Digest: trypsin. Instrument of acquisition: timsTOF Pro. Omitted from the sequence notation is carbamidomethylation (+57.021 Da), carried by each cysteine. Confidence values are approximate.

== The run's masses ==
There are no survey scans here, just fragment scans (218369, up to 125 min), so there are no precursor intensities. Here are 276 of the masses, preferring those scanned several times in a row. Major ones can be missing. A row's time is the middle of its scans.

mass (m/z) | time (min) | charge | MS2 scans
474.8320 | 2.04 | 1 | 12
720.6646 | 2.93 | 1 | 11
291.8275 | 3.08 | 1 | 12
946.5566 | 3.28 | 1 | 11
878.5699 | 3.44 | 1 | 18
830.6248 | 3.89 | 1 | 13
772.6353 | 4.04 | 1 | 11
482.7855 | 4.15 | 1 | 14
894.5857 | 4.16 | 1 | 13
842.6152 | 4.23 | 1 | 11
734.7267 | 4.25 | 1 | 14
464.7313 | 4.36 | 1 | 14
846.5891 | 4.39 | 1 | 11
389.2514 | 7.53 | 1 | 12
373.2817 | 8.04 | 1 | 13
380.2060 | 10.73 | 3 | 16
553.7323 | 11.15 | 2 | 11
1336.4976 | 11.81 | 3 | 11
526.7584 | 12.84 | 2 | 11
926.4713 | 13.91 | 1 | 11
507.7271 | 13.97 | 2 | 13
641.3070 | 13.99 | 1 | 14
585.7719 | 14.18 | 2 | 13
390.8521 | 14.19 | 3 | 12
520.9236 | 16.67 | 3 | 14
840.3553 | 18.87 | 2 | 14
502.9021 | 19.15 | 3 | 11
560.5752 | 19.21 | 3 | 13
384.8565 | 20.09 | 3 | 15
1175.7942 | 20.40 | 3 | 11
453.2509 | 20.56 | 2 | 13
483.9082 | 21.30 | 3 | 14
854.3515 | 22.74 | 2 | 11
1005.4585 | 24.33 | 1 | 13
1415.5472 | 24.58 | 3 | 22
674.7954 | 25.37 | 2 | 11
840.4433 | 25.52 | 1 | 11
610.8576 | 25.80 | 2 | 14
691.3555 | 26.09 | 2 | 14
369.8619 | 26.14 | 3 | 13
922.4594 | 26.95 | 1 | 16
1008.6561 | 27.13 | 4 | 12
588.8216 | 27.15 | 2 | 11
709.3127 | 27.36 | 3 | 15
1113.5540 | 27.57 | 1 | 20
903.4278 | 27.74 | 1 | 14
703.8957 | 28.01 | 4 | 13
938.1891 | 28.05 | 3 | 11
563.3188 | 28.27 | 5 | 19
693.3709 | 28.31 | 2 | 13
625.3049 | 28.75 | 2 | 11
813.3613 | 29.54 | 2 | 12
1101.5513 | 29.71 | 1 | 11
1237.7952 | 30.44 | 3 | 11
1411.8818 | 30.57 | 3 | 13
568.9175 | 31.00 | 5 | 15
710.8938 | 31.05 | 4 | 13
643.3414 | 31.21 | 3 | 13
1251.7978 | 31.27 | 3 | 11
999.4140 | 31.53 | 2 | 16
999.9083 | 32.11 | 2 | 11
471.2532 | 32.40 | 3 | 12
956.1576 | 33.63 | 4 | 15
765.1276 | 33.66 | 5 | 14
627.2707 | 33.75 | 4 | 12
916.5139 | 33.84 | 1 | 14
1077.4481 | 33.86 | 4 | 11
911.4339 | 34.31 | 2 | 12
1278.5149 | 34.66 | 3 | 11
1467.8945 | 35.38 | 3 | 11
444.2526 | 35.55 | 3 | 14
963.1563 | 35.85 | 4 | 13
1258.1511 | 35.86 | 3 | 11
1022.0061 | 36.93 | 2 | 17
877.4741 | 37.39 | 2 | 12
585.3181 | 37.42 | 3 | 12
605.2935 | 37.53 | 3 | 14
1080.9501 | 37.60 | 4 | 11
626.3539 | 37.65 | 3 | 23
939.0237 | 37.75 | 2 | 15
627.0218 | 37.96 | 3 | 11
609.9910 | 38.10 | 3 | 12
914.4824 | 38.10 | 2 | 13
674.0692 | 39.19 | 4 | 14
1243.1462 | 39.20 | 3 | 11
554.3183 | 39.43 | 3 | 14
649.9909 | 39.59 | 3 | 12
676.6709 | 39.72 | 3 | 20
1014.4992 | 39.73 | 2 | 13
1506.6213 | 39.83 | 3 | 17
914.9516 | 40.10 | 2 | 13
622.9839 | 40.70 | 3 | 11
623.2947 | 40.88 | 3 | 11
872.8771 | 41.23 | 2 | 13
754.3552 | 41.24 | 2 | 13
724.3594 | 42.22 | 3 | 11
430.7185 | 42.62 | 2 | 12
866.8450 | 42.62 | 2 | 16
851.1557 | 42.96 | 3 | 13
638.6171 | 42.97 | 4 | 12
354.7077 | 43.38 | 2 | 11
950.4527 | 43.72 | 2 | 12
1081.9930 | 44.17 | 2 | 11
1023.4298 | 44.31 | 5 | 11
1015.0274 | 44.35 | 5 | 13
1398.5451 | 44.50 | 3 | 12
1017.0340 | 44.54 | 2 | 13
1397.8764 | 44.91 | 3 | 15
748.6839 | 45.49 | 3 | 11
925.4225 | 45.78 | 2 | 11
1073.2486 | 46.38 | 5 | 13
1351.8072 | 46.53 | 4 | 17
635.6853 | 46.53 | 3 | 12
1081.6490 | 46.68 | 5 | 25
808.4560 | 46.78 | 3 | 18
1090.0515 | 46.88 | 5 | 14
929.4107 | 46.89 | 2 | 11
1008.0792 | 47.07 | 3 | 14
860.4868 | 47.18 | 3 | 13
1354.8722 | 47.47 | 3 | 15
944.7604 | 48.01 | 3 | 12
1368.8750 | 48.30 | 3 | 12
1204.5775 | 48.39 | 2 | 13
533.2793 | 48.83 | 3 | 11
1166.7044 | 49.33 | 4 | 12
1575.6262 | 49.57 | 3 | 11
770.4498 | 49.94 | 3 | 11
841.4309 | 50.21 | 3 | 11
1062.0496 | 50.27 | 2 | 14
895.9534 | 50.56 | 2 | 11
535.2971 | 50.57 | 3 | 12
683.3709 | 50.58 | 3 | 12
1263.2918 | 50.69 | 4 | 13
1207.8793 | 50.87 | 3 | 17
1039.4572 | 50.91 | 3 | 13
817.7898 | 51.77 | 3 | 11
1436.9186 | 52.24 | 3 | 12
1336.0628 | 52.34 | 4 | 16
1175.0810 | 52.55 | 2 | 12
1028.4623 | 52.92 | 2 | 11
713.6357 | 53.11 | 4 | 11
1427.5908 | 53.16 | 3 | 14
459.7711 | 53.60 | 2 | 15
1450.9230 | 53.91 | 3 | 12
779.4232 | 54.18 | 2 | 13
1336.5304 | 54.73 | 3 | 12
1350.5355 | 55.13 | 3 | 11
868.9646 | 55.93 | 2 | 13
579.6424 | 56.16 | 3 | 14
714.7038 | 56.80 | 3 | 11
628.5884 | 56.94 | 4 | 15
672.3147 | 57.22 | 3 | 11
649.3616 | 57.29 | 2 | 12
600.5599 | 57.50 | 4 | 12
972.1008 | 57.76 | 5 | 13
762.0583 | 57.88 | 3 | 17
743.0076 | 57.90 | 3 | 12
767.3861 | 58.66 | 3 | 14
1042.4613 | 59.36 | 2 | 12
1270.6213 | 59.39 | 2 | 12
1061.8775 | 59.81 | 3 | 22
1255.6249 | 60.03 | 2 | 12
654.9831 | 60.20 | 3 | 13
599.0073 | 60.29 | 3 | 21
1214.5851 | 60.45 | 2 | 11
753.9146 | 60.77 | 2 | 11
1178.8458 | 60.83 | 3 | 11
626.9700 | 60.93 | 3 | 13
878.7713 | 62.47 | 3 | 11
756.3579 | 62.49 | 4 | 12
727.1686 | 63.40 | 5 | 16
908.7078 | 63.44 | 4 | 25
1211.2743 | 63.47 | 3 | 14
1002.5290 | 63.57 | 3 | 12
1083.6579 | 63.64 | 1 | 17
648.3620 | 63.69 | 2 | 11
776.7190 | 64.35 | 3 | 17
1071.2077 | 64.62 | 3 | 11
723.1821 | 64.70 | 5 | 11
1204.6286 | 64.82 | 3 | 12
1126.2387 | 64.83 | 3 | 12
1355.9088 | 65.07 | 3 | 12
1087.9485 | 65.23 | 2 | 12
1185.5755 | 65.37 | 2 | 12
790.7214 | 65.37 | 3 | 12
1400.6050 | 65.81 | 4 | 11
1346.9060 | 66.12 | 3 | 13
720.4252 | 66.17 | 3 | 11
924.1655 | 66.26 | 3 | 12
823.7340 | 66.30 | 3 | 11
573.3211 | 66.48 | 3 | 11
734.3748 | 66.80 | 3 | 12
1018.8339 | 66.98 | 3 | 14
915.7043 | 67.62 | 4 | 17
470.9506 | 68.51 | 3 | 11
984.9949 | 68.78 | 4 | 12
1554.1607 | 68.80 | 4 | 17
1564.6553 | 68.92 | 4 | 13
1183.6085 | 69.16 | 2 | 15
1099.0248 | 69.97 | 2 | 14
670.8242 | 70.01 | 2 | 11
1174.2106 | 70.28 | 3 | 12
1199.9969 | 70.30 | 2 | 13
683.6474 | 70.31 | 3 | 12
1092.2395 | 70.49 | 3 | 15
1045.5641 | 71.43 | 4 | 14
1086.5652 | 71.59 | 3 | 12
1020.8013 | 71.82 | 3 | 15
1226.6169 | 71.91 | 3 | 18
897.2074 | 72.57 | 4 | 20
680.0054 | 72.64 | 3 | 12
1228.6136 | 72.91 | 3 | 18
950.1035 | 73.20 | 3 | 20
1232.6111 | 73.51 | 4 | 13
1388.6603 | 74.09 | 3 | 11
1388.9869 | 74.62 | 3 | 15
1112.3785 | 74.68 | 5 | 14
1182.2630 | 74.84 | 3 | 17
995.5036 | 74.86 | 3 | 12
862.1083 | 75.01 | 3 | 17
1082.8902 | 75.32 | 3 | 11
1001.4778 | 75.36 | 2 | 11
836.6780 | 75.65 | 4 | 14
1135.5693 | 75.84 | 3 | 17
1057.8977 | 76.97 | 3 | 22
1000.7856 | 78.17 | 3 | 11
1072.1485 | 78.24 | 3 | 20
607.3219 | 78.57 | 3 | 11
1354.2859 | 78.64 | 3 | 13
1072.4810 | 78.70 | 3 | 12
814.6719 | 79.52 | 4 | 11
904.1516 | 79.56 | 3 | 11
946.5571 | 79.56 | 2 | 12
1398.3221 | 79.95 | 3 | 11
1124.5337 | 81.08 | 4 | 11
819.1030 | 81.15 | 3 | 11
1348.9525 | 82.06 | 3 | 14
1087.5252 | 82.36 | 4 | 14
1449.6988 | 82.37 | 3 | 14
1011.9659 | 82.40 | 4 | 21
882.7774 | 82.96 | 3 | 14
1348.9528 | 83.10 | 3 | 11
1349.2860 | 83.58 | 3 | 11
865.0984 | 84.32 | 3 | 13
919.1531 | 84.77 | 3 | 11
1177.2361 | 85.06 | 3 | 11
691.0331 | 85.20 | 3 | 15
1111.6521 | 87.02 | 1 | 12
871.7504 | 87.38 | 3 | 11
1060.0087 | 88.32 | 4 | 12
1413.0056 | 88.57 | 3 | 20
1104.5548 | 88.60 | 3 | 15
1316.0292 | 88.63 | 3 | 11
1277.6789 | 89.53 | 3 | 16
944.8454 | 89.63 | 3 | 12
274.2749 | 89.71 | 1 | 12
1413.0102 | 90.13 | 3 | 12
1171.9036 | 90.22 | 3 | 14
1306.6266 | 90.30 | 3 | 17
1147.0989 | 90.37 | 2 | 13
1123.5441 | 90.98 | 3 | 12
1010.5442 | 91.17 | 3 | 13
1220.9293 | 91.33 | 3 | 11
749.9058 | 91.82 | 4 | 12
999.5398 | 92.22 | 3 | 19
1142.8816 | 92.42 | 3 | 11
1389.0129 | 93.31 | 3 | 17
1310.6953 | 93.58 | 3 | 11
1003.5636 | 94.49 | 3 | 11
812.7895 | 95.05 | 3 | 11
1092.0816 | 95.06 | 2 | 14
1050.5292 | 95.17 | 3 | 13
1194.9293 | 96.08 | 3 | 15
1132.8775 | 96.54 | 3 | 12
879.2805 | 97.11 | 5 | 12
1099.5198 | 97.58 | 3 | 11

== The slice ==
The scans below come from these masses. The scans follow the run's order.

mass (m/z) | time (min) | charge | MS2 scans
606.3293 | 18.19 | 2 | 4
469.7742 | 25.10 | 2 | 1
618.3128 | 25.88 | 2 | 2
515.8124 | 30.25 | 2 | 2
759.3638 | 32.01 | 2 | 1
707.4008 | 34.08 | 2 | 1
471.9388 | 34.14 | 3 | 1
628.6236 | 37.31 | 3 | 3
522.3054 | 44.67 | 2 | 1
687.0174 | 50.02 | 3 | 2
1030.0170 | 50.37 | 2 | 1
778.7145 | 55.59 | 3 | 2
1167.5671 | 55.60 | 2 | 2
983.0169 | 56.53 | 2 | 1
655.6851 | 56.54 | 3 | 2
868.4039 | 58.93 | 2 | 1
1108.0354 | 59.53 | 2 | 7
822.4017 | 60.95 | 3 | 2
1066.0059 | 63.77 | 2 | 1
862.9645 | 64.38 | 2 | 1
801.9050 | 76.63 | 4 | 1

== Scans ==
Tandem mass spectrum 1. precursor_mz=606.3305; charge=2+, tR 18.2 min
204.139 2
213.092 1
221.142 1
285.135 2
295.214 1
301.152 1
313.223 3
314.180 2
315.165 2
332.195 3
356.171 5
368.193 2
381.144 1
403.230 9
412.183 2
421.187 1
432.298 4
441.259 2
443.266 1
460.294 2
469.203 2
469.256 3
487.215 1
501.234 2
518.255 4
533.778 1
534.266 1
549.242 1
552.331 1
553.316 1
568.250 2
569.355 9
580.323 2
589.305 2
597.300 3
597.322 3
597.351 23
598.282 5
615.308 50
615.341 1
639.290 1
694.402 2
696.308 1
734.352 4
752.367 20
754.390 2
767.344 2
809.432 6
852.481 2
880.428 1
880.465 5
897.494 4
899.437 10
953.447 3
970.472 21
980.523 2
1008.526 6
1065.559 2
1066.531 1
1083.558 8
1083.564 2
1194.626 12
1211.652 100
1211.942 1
Ions assigned: -
Possible identities: no peptide assigned

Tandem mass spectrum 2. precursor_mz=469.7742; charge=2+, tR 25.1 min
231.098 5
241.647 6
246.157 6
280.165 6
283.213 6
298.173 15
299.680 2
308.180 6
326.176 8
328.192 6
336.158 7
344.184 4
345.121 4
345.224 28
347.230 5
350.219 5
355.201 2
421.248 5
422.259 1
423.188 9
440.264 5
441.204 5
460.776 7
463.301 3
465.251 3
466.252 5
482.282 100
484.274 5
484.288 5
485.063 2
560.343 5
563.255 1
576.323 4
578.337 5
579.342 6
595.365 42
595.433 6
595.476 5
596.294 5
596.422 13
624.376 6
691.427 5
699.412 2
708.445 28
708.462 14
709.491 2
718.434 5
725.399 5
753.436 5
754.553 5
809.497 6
Ions assigned:
246.157	y2 +AR
345.224	y3 +V
482.282	y4 +H
241.647	y4++
595.365	y5 +I
708.445	y6 +L
809.497	y7 +T
231.098	b2 +ET
344.184	b3 +L
328.192	y3-NH3
465.251	y4-NH3
578.337	y5-NH3
691.427	y6-NH3
326.176	b3-H2O
576.323	b5-H2O
460.776	prec-H2O++
350.219	int. IHV
463.301	int. LIHV
Possible identities:
  ETLIHVAR (prob. 99%)

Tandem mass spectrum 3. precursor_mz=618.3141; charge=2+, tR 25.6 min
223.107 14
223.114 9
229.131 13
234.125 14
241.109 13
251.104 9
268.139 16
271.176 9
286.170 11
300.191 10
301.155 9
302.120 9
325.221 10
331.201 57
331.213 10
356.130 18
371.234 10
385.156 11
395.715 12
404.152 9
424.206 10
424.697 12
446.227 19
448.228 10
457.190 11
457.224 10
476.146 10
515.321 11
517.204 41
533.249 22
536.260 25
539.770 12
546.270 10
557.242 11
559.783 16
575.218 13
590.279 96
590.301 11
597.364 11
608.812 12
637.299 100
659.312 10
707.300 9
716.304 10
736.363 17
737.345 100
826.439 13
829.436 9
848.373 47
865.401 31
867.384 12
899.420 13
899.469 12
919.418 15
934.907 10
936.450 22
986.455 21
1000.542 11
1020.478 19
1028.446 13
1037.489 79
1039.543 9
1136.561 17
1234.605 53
Ions assigned:
331.201	y3 +PSK
446.227	y4 +D
533.249	y5 +S
590.279	y6 +G
737.345	y7 +F
865.401	y8 +Q
936.450	y9 +A
1037.489	y10 +T
1136.561	y11 +V
300.191	b3 +VVT
371.234	b4 +A
848.373	y8-NH3
424.206	y8-H2O++
424.697	y8-NH3++
919.418	y9-NH3
1020.478	y10-NH3
559.783	y11-H2O++
Possible identities:
  VVTAQFGSDPSK (prob. 99%)

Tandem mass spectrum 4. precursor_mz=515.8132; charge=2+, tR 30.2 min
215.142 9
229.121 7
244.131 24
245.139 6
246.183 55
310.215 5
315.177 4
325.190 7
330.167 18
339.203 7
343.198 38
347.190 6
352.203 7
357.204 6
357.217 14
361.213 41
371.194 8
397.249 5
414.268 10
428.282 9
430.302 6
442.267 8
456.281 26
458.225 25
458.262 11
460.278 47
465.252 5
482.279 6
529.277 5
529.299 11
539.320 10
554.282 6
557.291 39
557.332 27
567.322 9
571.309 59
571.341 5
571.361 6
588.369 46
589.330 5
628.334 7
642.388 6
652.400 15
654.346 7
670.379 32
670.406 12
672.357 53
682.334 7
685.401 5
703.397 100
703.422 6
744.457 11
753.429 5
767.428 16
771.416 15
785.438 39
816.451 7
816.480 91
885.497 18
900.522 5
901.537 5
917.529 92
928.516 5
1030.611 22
Ions assigned:
246.183	y2 +VK
361.213	y3 +D
460.278	y4 +V
588.369	y5 +K
703.397	y6 +D
352.203	y6++
816.480	y7 +L
917.529	y8 +T
215.142	b2 +LT
571.341	b5 +LDK
670.406	b6 +V
785.438	b7 +D
343.198	y3-H2O
442.267	y4-H2O
685.401	y6-H2O
310.215	b3-H2O
652.400	b6-H2O
767.428	b7-H2O
1030.611	prec
330.167	int. TLD
456.281	int. LDKV
458.225	int. DKVD
458.262	int. TLDK
Possible identities:
  LTLDKVDVK (prob. 95%)

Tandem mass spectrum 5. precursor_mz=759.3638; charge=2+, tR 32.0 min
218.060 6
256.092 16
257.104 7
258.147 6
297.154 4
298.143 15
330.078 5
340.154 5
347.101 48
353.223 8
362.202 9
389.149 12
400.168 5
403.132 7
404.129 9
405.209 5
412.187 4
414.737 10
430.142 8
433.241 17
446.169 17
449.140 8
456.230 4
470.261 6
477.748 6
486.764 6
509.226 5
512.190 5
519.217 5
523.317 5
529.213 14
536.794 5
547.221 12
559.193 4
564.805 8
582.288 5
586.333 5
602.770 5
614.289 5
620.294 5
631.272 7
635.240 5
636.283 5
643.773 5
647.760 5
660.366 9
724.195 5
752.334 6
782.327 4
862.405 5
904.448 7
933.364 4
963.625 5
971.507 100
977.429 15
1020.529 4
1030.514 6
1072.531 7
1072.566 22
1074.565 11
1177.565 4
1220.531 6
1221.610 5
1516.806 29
Ions assigned:
433.241	y4
660.366	y6 +NI
971.507	y9 +PDV
1072.566	y10 +T
536.794	y10++
218.060	b2 +GC
347.101	b3 +E
446.169	b4 +V
547.221	b5 +T
258.147	y2-NH3
477.748	y9-NH3++
529.213	b5-H2O
389.149	int. CEV
Possible identities:
  GCEVTPDVNISAQK (prob. 90%)

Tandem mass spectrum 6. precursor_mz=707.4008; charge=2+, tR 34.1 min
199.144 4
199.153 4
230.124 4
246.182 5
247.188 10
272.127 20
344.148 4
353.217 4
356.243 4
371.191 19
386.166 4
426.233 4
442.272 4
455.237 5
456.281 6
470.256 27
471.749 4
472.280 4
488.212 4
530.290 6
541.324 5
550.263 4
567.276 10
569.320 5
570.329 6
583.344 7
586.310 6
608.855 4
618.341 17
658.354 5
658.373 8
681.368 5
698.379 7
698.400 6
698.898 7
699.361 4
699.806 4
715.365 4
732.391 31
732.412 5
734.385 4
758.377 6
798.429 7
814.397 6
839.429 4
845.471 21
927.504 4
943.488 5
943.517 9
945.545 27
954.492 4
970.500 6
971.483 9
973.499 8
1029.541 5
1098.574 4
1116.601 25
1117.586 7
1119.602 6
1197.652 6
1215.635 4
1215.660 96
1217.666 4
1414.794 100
Ions assigned:
246.182	y2 +VK
618.341	y5 +KED
732.391	y6 +N
845.471	y7 +L
530.290	y9++ +DV
1116.601	y10 +G
1215.660	y11 +V
199.144	b2 +VV
470.256	b5 +VGD
569.320	b6 +V
715.365	y6-NH3
927.504	y8-NH3
1098.574	y10-H2O
1197.652	y11-H2O
698.400	prec-H2O++
698.898	prec-NH3++
272.127	int. VGD
344.148	int. EDV
371.191	int. VVGD
Possible identities:
  VVVGDVLNKEDVK (prob. 99%)

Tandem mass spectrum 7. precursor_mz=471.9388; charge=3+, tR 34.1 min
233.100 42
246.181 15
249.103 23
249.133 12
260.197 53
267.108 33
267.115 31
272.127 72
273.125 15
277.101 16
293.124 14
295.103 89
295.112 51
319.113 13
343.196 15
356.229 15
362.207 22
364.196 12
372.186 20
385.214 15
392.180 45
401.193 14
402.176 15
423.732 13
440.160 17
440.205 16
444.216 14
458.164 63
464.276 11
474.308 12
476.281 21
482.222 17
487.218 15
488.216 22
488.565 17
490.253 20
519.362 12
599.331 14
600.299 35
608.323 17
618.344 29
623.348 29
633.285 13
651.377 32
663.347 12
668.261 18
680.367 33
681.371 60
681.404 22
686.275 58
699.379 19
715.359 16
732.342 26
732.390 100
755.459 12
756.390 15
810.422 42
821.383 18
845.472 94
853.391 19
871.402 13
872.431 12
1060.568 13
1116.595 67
Same neutral mass as scan 6, in a different charge state and at about the same time. Shared peaks include that scan's y2, y5, y6, y7 and y10.
Ions assigned:
246.181	y2 +VK
490.253	y4 +ED
618.344	y5 +K
732.390	y6 +N
845.472	y7 +L
1116.595	y10 +GDV
608.323	y11++ +V
343.196	y3-H2O
715.359	y6-NH3
599.331	y11-H2O++
356.229	int. LNK
372.186	int. NKE
487.218	int. NKED
Possible identities:
  VVVGDVLNKEDVK (prob. 99%)

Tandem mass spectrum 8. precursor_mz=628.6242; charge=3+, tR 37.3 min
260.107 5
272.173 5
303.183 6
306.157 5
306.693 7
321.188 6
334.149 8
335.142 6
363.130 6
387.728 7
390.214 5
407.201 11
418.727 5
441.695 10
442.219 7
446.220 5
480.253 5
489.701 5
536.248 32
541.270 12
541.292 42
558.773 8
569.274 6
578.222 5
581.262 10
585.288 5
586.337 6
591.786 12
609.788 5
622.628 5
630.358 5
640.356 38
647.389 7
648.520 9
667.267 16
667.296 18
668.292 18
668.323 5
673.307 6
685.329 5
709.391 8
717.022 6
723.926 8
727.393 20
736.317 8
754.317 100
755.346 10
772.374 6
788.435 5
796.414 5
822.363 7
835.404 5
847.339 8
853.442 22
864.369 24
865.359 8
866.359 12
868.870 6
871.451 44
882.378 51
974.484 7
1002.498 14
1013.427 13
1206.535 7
Ions assigned:
306.157	y2 +MR
407.201	y3 +T
536.248	y4 +E
667.296	y5 +M
334.149	y5++
754.317	y6 +S
882.378	y7 +Q
441.695	y7++
1013.427	y8 +M
442.219	b4
541.292	b5 +V
640.356	b6 +V
727.393	b7 +S
871.451	b9 +SG
1002.498	b10 +M
736.317	y6-H2O
864.369	y7-H2O
865.359	y7-NH3
709.391	b7-H2O
796.414	b8-H2O
853.442	b9-H2O
622.628	prec-H2O+++
260.107	int. MQ
Possible identities:
  GRPMVVSSGMQSMETMR (prob. 99%)

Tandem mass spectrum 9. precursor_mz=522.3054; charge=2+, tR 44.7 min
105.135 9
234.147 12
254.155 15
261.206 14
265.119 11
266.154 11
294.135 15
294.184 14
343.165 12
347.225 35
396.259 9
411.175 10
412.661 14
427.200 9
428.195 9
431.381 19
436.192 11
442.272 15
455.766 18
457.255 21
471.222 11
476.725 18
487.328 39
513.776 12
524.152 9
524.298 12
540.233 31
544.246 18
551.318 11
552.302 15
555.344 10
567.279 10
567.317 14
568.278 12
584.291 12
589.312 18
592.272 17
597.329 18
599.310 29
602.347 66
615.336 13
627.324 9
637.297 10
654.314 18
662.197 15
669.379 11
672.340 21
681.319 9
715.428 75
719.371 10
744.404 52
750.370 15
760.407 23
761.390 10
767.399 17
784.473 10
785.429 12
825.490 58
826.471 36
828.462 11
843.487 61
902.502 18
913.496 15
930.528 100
Ions assigned:
487.328	y4
602.347	y5 +D
715.428	y6 +L
843.487	y7 +Q
930.528	y8 +S
442.272	b4
825.490	y7-H2O
826.471	y7-NH3
913.496	y8-NH3
457.255	y8-NH3++
654.314	b6-NH3
767.399	b7-NH3
471.222	int. QLDN
Possible identities:
  ISQLDNLLK (prob. 95%)

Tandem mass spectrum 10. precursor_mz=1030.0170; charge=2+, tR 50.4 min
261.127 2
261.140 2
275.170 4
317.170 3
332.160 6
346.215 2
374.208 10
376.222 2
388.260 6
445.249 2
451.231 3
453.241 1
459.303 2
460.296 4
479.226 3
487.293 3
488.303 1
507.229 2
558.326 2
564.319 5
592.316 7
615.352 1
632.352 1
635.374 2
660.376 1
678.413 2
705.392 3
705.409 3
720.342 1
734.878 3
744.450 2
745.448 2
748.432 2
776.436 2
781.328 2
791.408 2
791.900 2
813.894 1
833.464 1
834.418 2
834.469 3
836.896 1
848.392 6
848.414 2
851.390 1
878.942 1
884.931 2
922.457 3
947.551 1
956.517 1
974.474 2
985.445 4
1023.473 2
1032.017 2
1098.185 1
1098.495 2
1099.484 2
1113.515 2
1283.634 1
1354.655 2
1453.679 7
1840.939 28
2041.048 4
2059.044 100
Ions assigned:
275.170	y3 +GAK
388.260	y4 +I
848.392	y8
985.445	y9 +H
1113.515	y10 +Q
1283.634	y12 +GI
1354.655	y13 +A
1840.939	y17
479.226	b4
592.316	b5 +L
705.392	b6 +I
776.436	b7 +A
833.464	b8 +G
451.231	a4
564.319	a5
2059.044	prec
332.160	int. APY
374.208	int. PYL
487.293	int. PYLI
558.326	int. PYLIA
615.352	int. PYLIAG
Possible identities:
  FAPYLIAGIQHGCQDIGAK (prob. 99%)

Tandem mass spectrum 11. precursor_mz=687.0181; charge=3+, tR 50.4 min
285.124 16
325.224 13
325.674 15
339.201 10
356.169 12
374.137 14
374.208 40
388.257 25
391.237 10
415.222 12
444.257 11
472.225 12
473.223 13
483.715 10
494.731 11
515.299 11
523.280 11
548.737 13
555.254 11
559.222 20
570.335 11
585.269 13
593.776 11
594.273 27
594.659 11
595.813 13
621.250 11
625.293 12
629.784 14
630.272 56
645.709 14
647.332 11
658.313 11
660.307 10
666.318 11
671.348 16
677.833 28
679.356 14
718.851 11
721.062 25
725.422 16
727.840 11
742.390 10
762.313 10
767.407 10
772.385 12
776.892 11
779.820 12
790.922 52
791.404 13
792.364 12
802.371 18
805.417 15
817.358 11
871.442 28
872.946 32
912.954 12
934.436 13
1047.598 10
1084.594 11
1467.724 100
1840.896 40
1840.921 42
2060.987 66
Ions assigned:
388.257	y4
677.833	y13++
1467.724	y14 +I
790.922	y15++ +L
1840.921	y17 +PY
548.737	y10-NH3++
912.954	b17-NH3++
374.208	int. PYL
Possible identities:
  FAPYLIAGIQHGCQDIGAK (prob. 90%)

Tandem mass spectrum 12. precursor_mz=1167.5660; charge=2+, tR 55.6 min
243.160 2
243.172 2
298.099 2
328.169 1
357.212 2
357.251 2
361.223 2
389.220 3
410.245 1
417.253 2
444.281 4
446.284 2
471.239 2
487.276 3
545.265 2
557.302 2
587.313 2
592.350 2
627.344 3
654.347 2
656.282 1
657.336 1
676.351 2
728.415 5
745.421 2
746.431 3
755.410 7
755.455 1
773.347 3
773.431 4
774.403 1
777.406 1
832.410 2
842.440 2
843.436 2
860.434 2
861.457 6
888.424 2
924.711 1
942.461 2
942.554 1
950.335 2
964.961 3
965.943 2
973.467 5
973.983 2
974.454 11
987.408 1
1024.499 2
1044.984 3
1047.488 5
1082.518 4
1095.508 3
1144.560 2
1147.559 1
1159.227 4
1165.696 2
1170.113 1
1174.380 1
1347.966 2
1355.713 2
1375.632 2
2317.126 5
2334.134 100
Ions assigned:
357.251	y3 +PLK
444.281	y4 +S
728.415	y6 +HF
888.424	y7 +C
1147.559	y9 +CV
1375.632	y11 +NN
973.467	y17++
1082.518	y19++ +AF
389.220	b4
587.313	b6 +PT
773.431	b8 +SV
243.172	y2-NH3
964.961	y17-NH3++
755.410	b8-H2O
842.440	b9-H2O
361.223	a4
2334.134	prec
843.436	b9-H2O iso1
Possible identities:
  GIAFPTSVSVNNCVCHFSPLK (prob. 99%)

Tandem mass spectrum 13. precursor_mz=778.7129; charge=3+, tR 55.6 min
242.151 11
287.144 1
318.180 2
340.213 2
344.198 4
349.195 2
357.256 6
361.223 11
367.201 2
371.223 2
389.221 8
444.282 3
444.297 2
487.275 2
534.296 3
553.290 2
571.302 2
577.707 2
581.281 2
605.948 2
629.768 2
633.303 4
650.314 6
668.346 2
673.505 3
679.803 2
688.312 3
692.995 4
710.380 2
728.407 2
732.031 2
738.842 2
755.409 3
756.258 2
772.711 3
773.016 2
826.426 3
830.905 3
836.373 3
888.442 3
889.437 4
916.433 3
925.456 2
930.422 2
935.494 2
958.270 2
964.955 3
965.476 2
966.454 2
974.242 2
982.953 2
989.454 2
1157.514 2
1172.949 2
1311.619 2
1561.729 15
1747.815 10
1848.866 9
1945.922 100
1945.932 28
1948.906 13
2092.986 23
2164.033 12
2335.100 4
Same neutral mass as scan 12, in a different charge state and at about the same time. Recurring here: scan 12's b4, y3, y4, y6 and y7.
Ions assigned:
357.256	y3 +PLK
444.282	y4 +S
728.407	y6 +HF
888.442	y7 +C
688.312	y11++
1561.729	y13 +SV
830.905	y14++ +V
1747.815	y15 +S
1848.866	y16 +T
1945.922	y17 +P
2092.986	y18 +F
2164.033	y19 +A
242.151	b3 +GIA
389.221	b4 +F
989.454	b18++
679.803	y11-NH3++
916.433	y16-NH3++
964.955	y17-NH3++
755.409	b8-H2O
361.223	a4
772.711	prec-H2O+++
Possible identities:
  GIAFPTSVSVNNCVCHFSPLK (prob. 99%)

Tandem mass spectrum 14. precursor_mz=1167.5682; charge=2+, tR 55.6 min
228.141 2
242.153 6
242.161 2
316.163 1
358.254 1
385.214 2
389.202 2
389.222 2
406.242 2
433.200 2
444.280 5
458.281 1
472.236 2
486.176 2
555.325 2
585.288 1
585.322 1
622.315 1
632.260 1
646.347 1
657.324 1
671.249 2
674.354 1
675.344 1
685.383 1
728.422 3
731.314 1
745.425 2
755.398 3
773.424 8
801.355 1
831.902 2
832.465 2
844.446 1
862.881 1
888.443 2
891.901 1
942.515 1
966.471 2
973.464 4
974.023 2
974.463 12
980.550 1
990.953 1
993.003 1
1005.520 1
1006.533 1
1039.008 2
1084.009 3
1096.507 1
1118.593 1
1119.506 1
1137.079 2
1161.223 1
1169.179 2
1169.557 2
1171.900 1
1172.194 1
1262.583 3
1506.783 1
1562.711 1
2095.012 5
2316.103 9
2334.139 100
Same precursor as scan 12 and at about the same time. The peaks in common include scan 12's b4, b8, y4, y6, y7 and y17++.
Ions assigned:
444.280	y4
728.422	y6 +HF
888.443	y7 +C
973.464	y17++
242.153	b3 +GIA
389.222	b4 +F
674.354	b7 +PTS
773.424	b8 +V
755.398	b8-H2O
745.425	a8
2334.139	prec
Possible identities:
  GIAFPTSVSVNNCVCHFSPLK (prob. 90%)

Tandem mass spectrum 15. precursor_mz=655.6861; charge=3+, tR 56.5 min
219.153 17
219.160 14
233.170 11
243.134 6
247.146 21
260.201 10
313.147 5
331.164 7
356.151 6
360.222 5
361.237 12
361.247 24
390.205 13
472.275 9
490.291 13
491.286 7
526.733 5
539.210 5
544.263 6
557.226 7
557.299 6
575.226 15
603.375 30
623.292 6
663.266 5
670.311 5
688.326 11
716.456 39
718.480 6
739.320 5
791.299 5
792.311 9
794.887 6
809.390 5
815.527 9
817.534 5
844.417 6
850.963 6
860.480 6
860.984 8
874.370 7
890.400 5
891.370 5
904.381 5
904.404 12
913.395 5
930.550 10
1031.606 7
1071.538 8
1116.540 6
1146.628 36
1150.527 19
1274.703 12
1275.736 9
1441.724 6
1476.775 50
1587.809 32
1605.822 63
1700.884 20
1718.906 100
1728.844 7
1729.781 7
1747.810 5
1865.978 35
Ions assigned:
260.201	y2 +LK
361.247	y3 +T
490.291	y4 +E
603.375	y5 +L
716.456	y6 +L
815.527	y7 +V
930.550	y8 +D
1031.606	y9 +T
1146.628	y10 +D
1274.703	y11 +K
1476.775	y13 +SD
1605.822	y14 +E
1718.906	y15 +I
1865.978	y16 +F
247.146	b2 +VF
360.222	b3 +I
1150.527	b10
472.275	y4-H2O
794.887	y14-NH3++
1700.884	y15-H2O
850.963	y15-H2O++
1587.809	b14-NH3
844.417	b15-H2O++
219.153	a2
243.134	int. IE
331.164	int. SDK
390.205	int. FIE
Possible identities:
  VFIESDKDTDVLLETLK (prob. 99%)

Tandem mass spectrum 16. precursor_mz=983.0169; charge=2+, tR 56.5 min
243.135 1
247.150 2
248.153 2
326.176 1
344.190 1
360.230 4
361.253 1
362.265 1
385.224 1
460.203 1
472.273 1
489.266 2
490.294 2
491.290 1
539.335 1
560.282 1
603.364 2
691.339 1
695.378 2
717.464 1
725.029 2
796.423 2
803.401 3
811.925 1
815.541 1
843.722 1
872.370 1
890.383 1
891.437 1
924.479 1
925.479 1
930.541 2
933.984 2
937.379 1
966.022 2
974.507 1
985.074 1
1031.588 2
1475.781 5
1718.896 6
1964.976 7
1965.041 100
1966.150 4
The same neutral mass as scan 15, at another charge and at about the same time. Shared peaks include that scan's b3, y4, y5, y8, y9 and y15.
Ions assigned:
490.294	y4
603.364	y5 +L
930.541	y8 +DVL
1031.588	y9 +T
695.378	y12++ +DKD
803.401	y14++ +ES
1718.896	y15 +I
360.230	b3 +VFI
489.266	b4 +E
691.339	b6 +SD
1475.781	b13
472.273	y4-H2O
924.479	y16-H2O++
974.507	prec-NH3++
1965.041	prec
Possible identities:
  VFIESDKDTDVLLETLK (prob. 99%)

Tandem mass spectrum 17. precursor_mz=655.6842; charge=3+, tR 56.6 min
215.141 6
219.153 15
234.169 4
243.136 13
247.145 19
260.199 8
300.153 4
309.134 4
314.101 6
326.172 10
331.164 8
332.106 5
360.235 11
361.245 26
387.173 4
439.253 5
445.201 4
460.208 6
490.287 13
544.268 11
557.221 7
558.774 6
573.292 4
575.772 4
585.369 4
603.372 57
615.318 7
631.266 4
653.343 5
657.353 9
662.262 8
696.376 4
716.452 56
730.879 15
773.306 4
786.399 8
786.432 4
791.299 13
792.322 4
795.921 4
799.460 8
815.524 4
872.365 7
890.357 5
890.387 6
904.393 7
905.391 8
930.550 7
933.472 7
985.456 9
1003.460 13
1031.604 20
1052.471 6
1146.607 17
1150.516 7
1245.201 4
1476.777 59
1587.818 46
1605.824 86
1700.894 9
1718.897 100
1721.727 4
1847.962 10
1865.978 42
The same precursor as scan 15 and at about the same time. Shared peaks include that scan's y7, y8, y9, y10, y13, y14, y15 and y16.
Ions assigned:
260.199	y2 +LK
361.245	y3 +T
490.287	y4 +E
603.372	y5 +L
716.452	y6 +L
815.524	y7 +V
930.550	y8 +D
1031.604	y9 +T
1146.607	y10 +D
1476.777	y13 +SDK
1605.824	y14 +E
1718.897	y15 +I
1865.978	y16 +F
933.472	y16++
247.145	b2 +VF
360.235	b3 +I
1150.516	b10
575.772	b10++
585.369	y5-H2O
1587.818	y14-H2O
1700.894	y15-H2O
1847.962	y16-H2O
219.153	a2
215.141	int. TL
243.136	int. IE
331.164	int. SDK
460.208	int. ESDK
Possible identities:
  VFIESDKDTDVLLETLK (prob. 99%)

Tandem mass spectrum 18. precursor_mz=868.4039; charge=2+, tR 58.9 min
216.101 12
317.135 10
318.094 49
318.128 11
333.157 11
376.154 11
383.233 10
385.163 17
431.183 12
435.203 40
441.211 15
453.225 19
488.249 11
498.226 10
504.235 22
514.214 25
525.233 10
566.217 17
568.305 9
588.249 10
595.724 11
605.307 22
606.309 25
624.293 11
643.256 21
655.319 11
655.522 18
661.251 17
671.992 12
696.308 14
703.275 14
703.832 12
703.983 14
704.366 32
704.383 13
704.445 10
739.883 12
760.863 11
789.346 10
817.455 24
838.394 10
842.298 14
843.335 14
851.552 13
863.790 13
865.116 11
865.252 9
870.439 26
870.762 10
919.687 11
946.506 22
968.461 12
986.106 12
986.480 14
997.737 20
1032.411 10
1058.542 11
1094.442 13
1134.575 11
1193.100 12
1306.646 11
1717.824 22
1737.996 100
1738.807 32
Ions assigned:
435.203	y3 +MER
605.307	y5 +GL
704.383	y6 +V
817.455	y7 +L
946.506	y8 +E
318.094	b3 +SN[Deamidated]D
431.183	b4 +I
514.214	b5-H2O
643.256	b6-H2O
Possible identities:
  SN[Deamidated]DITEEELVGLMER (prob. 95%)

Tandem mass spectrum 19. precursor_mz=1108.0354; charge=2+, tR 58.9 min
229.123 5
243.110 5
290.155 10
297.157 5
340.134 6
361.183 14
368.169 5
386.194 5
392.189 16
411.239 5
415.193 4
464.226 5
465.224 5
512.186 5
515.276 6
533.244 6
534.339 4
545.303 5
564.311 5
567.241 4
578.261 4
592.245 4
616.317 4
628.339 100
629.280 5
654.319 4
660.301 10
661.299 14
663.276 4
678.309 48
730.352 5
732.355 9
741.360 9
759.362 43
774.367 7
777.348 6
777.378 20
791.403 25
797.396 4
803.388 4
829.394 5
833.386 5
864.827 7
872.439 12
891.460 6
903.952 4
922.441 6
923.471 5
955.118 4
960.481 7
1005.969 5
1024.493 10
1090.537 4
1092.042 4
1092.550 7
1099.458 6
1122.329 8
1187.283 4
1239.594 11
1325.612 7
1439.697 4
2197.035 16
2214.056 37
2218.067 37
Ions assigned:
361.183	y3 +ADR
628.339	y6 +PGI
791.403	y7 +Y
922.441	y8 +M
1325.612	y13
678.309	b6
777.378	b7 +V
660.301	b6-H2O
759.362	b7-H2O
Possible identities:
  DLYANTVLSGGTTMYPGIADR (prob. 90%)

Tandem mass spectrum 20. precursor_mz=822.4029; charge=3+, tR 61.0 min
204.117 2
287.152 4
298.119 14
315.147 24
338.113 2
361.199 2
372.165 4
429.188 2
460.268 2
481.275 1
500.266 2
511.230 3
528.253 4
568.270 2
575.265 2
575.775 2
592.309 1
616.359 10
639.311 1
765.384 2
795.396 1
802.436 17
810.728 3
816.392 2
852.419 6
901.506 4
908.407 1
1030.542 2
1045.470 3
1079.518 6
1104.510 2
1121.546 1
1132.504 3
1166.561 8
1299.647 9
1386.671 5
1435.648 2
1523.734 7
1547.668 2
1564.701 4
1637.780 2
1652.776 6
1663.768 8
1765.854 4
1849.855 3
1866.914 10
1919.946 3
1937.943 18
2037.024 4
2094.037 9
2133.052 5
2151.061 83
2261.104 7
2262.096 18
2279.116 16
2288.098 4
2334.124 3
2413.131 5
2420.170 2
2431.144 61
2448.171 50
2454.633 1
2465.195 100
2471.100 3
Ions assigned:
361.199	y2 +WR
460.268	y3 +V
616.359	y5 +GV
802.436	y6 +W
901.506	y7 +V
1030.542	y8 +E
2279.116	y21
1435.648	b14
1564.701	b15 +E
1663.768	b16 +V
1849.855	b17 +W
2261.104	y21-H2O
2262.096	y21-NH3
568.270	b11-NH3++
1547.668	b15-NH3
816.392	prec-H2O+++
2465.195	prec
Possible identities:
  WHGGVATIENSPADEVWGVVWR (prob. 90%)

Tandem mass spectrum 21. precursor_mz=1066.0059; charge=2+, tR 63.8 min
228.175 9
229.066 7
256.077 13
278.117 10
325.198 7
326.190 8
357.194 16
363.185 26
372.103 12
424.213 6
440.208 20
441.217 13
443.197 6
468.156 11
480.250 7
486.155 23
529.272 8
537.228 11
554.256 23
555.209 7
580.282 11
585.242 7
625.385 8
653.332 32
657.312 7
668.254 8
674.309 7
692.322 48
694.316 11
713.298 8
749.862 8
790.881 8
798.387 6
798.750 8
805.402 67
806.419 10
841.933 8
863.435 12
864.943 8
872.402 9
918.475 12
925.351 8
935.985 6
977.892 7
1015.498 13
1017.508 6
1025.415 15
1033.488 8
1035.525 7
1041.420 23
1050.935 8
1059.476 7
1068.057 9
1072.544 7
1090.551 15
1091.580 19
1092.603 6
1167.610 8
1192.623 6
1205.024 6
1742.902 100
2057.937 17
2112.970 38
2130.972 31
Ions assigned:
363.185	y3 +TDK
692.322	y6 +NQS
805.402	y7 +L
918.475	y8 +L
1742.902	y16
713.298	b6
1041.420	b9 +DNV
674.309	y6-H2O
1072.544	y10-H2O
863.435	y16-NH3++
256.077	b2-H2O
468.156	b4-H2O
925.351	b8-NH3
554.256	int. PLNDN
Possible identities:
  [Formyl]-NMDPLNDNVATLLNQSTDK (prob. 40%)

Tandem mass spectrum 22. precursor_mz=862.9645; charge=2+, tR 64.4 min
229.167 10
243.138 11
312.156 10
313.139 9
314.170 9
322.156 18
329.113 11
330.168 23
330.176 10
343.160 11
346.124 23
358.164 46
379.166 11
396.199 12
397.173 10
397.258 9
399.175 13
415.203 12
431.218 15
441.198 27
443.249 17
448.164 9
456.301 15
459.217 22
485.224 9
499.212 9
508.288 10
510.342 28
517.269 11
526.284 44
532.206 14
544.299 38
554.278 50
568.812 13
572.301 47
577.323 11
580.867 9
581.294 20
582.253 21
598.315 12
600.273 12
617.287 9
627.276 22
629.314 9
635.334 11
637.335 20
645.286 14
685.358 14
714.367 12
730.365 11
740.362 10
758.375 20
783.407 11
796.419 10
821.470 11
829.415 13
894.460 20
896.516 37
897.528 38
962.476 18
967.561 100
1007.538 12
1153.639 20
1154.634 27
Ions assigned:
397.258	y3 +HIK
510.342	y4 +L
896.516	y8
967.561	y9 +A
1153.639	y10 +W
577.323	y10++
243.138	b2 +LE
358.164	b3 +D
459.217	b4 +T
572.301	b5 +L
758.375	b6 +W
829.415	b7 +A
568.812	y10-NH3++
441.198	b4-H2O
554.278	b5-H2O
740.362	b6-H2O
330.168	a3
431.218	a4
544.299	a5
346.124	int. EDT
443.249	int. LTDL
897.528	y8 iso1
1154.634	y10 iso1
Possible identities:
  LEDTLWAGLTDLHIK (prob. 99%)

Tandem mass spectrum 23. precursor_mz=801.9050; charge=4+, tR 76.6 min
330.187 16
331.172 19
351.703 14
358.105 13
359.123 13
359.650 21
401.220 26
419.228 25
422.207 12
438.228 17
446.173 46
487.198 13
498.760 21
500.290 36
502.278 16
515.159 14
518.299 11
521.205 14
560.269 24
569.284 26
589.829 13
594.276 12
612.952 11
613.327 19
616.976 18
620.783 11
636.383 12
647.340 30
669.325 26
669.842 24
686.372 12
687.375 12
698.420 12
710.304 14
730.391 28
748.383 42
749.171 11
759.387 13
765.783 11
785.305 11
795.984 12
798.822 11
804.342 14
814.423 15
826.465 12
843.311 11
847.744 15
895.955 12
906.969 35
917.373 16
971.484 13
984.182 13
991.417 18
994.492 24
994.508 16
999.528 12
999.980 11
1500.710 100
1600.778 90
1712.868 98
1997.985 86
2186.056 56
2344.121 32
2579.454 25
Ions assigned:
994.508	y9
669.325	y12++ +VED
1500.710	y13 +Y
1712.868	y15 +LV
1997.985	y18 +GEV
999.528	y18++
2186.056	y20 +GM
2344.121	y22 +SA
419.228	b4
518.299	b5 +V
647.340	b6 +E
748.383	b7 +T
401.220	b4-H2O
500.290	b5-H2O
730.391	b7-H2O
Possible identities:
  AVFTVETISAGMGEVLVYVEDPAGHKE[Methyl]E[Methyl]AK (prob. 15%)
  AVFTVETISAGMGEVLVYVEDPAGHK[Methyl]E[Methyl]EAK (prob. 5%)
  AVFTVETISAGMGEVLVYVEDPAGHK[Methyl]EE[Methyl]AK (prob. 5%)
The site of the modification is ambiguous.

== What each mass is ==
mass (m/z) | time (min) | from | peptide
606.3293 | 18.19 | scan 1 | unlabelled
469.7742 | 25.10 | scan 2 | ETLIHVAR
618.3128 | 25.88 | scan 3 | VVTAQFGSDPSK
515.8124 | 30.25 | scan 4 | LTLDKVDVK
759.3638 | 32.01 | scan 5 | GCEVTPDVNISAQK
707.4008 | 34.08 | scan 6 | VVVGDVLNKEDVK
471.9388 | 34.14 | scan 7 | VVVGDVLNKEDVK
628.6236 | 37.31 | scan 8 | GRPMVVSSGMQSMETMR
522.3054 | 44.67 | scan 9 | ISQLDNLLK
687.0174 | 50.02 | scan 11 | FAPYLIAGIQHGCQDIGAK
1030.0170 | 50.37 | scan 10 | FAPYLIAGIQHGCQDIGAK
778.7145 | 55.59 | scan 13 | GIAFPTSVSVNNCVCHFSPLK
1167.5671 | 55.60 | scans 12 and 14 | GIAFPTSVSVNNCVCHFSPLK
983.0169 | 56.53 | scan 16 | VFIESDKDTDVLLETLK
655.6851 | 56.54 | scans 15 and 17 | VFIESDKDTDVLLETLK
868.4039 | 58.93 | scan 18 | SN[Deamidated]DITEEELVGLMER
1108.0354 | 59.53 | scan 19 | DLYANTVLSGGTTMYPGIADR
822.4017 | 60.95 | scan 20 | WHGGVATIENSPADEVWGVVWR
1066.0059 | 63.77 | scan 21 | [Formyl]-NMDPLNDNVATLLNQSTDK (only a guess)
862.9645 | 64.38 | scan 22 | LEDTLWAGLTDLHIK
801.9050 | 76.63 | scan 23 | AVFTVETISAGMGEVLVYVEDPAGHKE[Methyl]E[Methyl]AK (only a guess)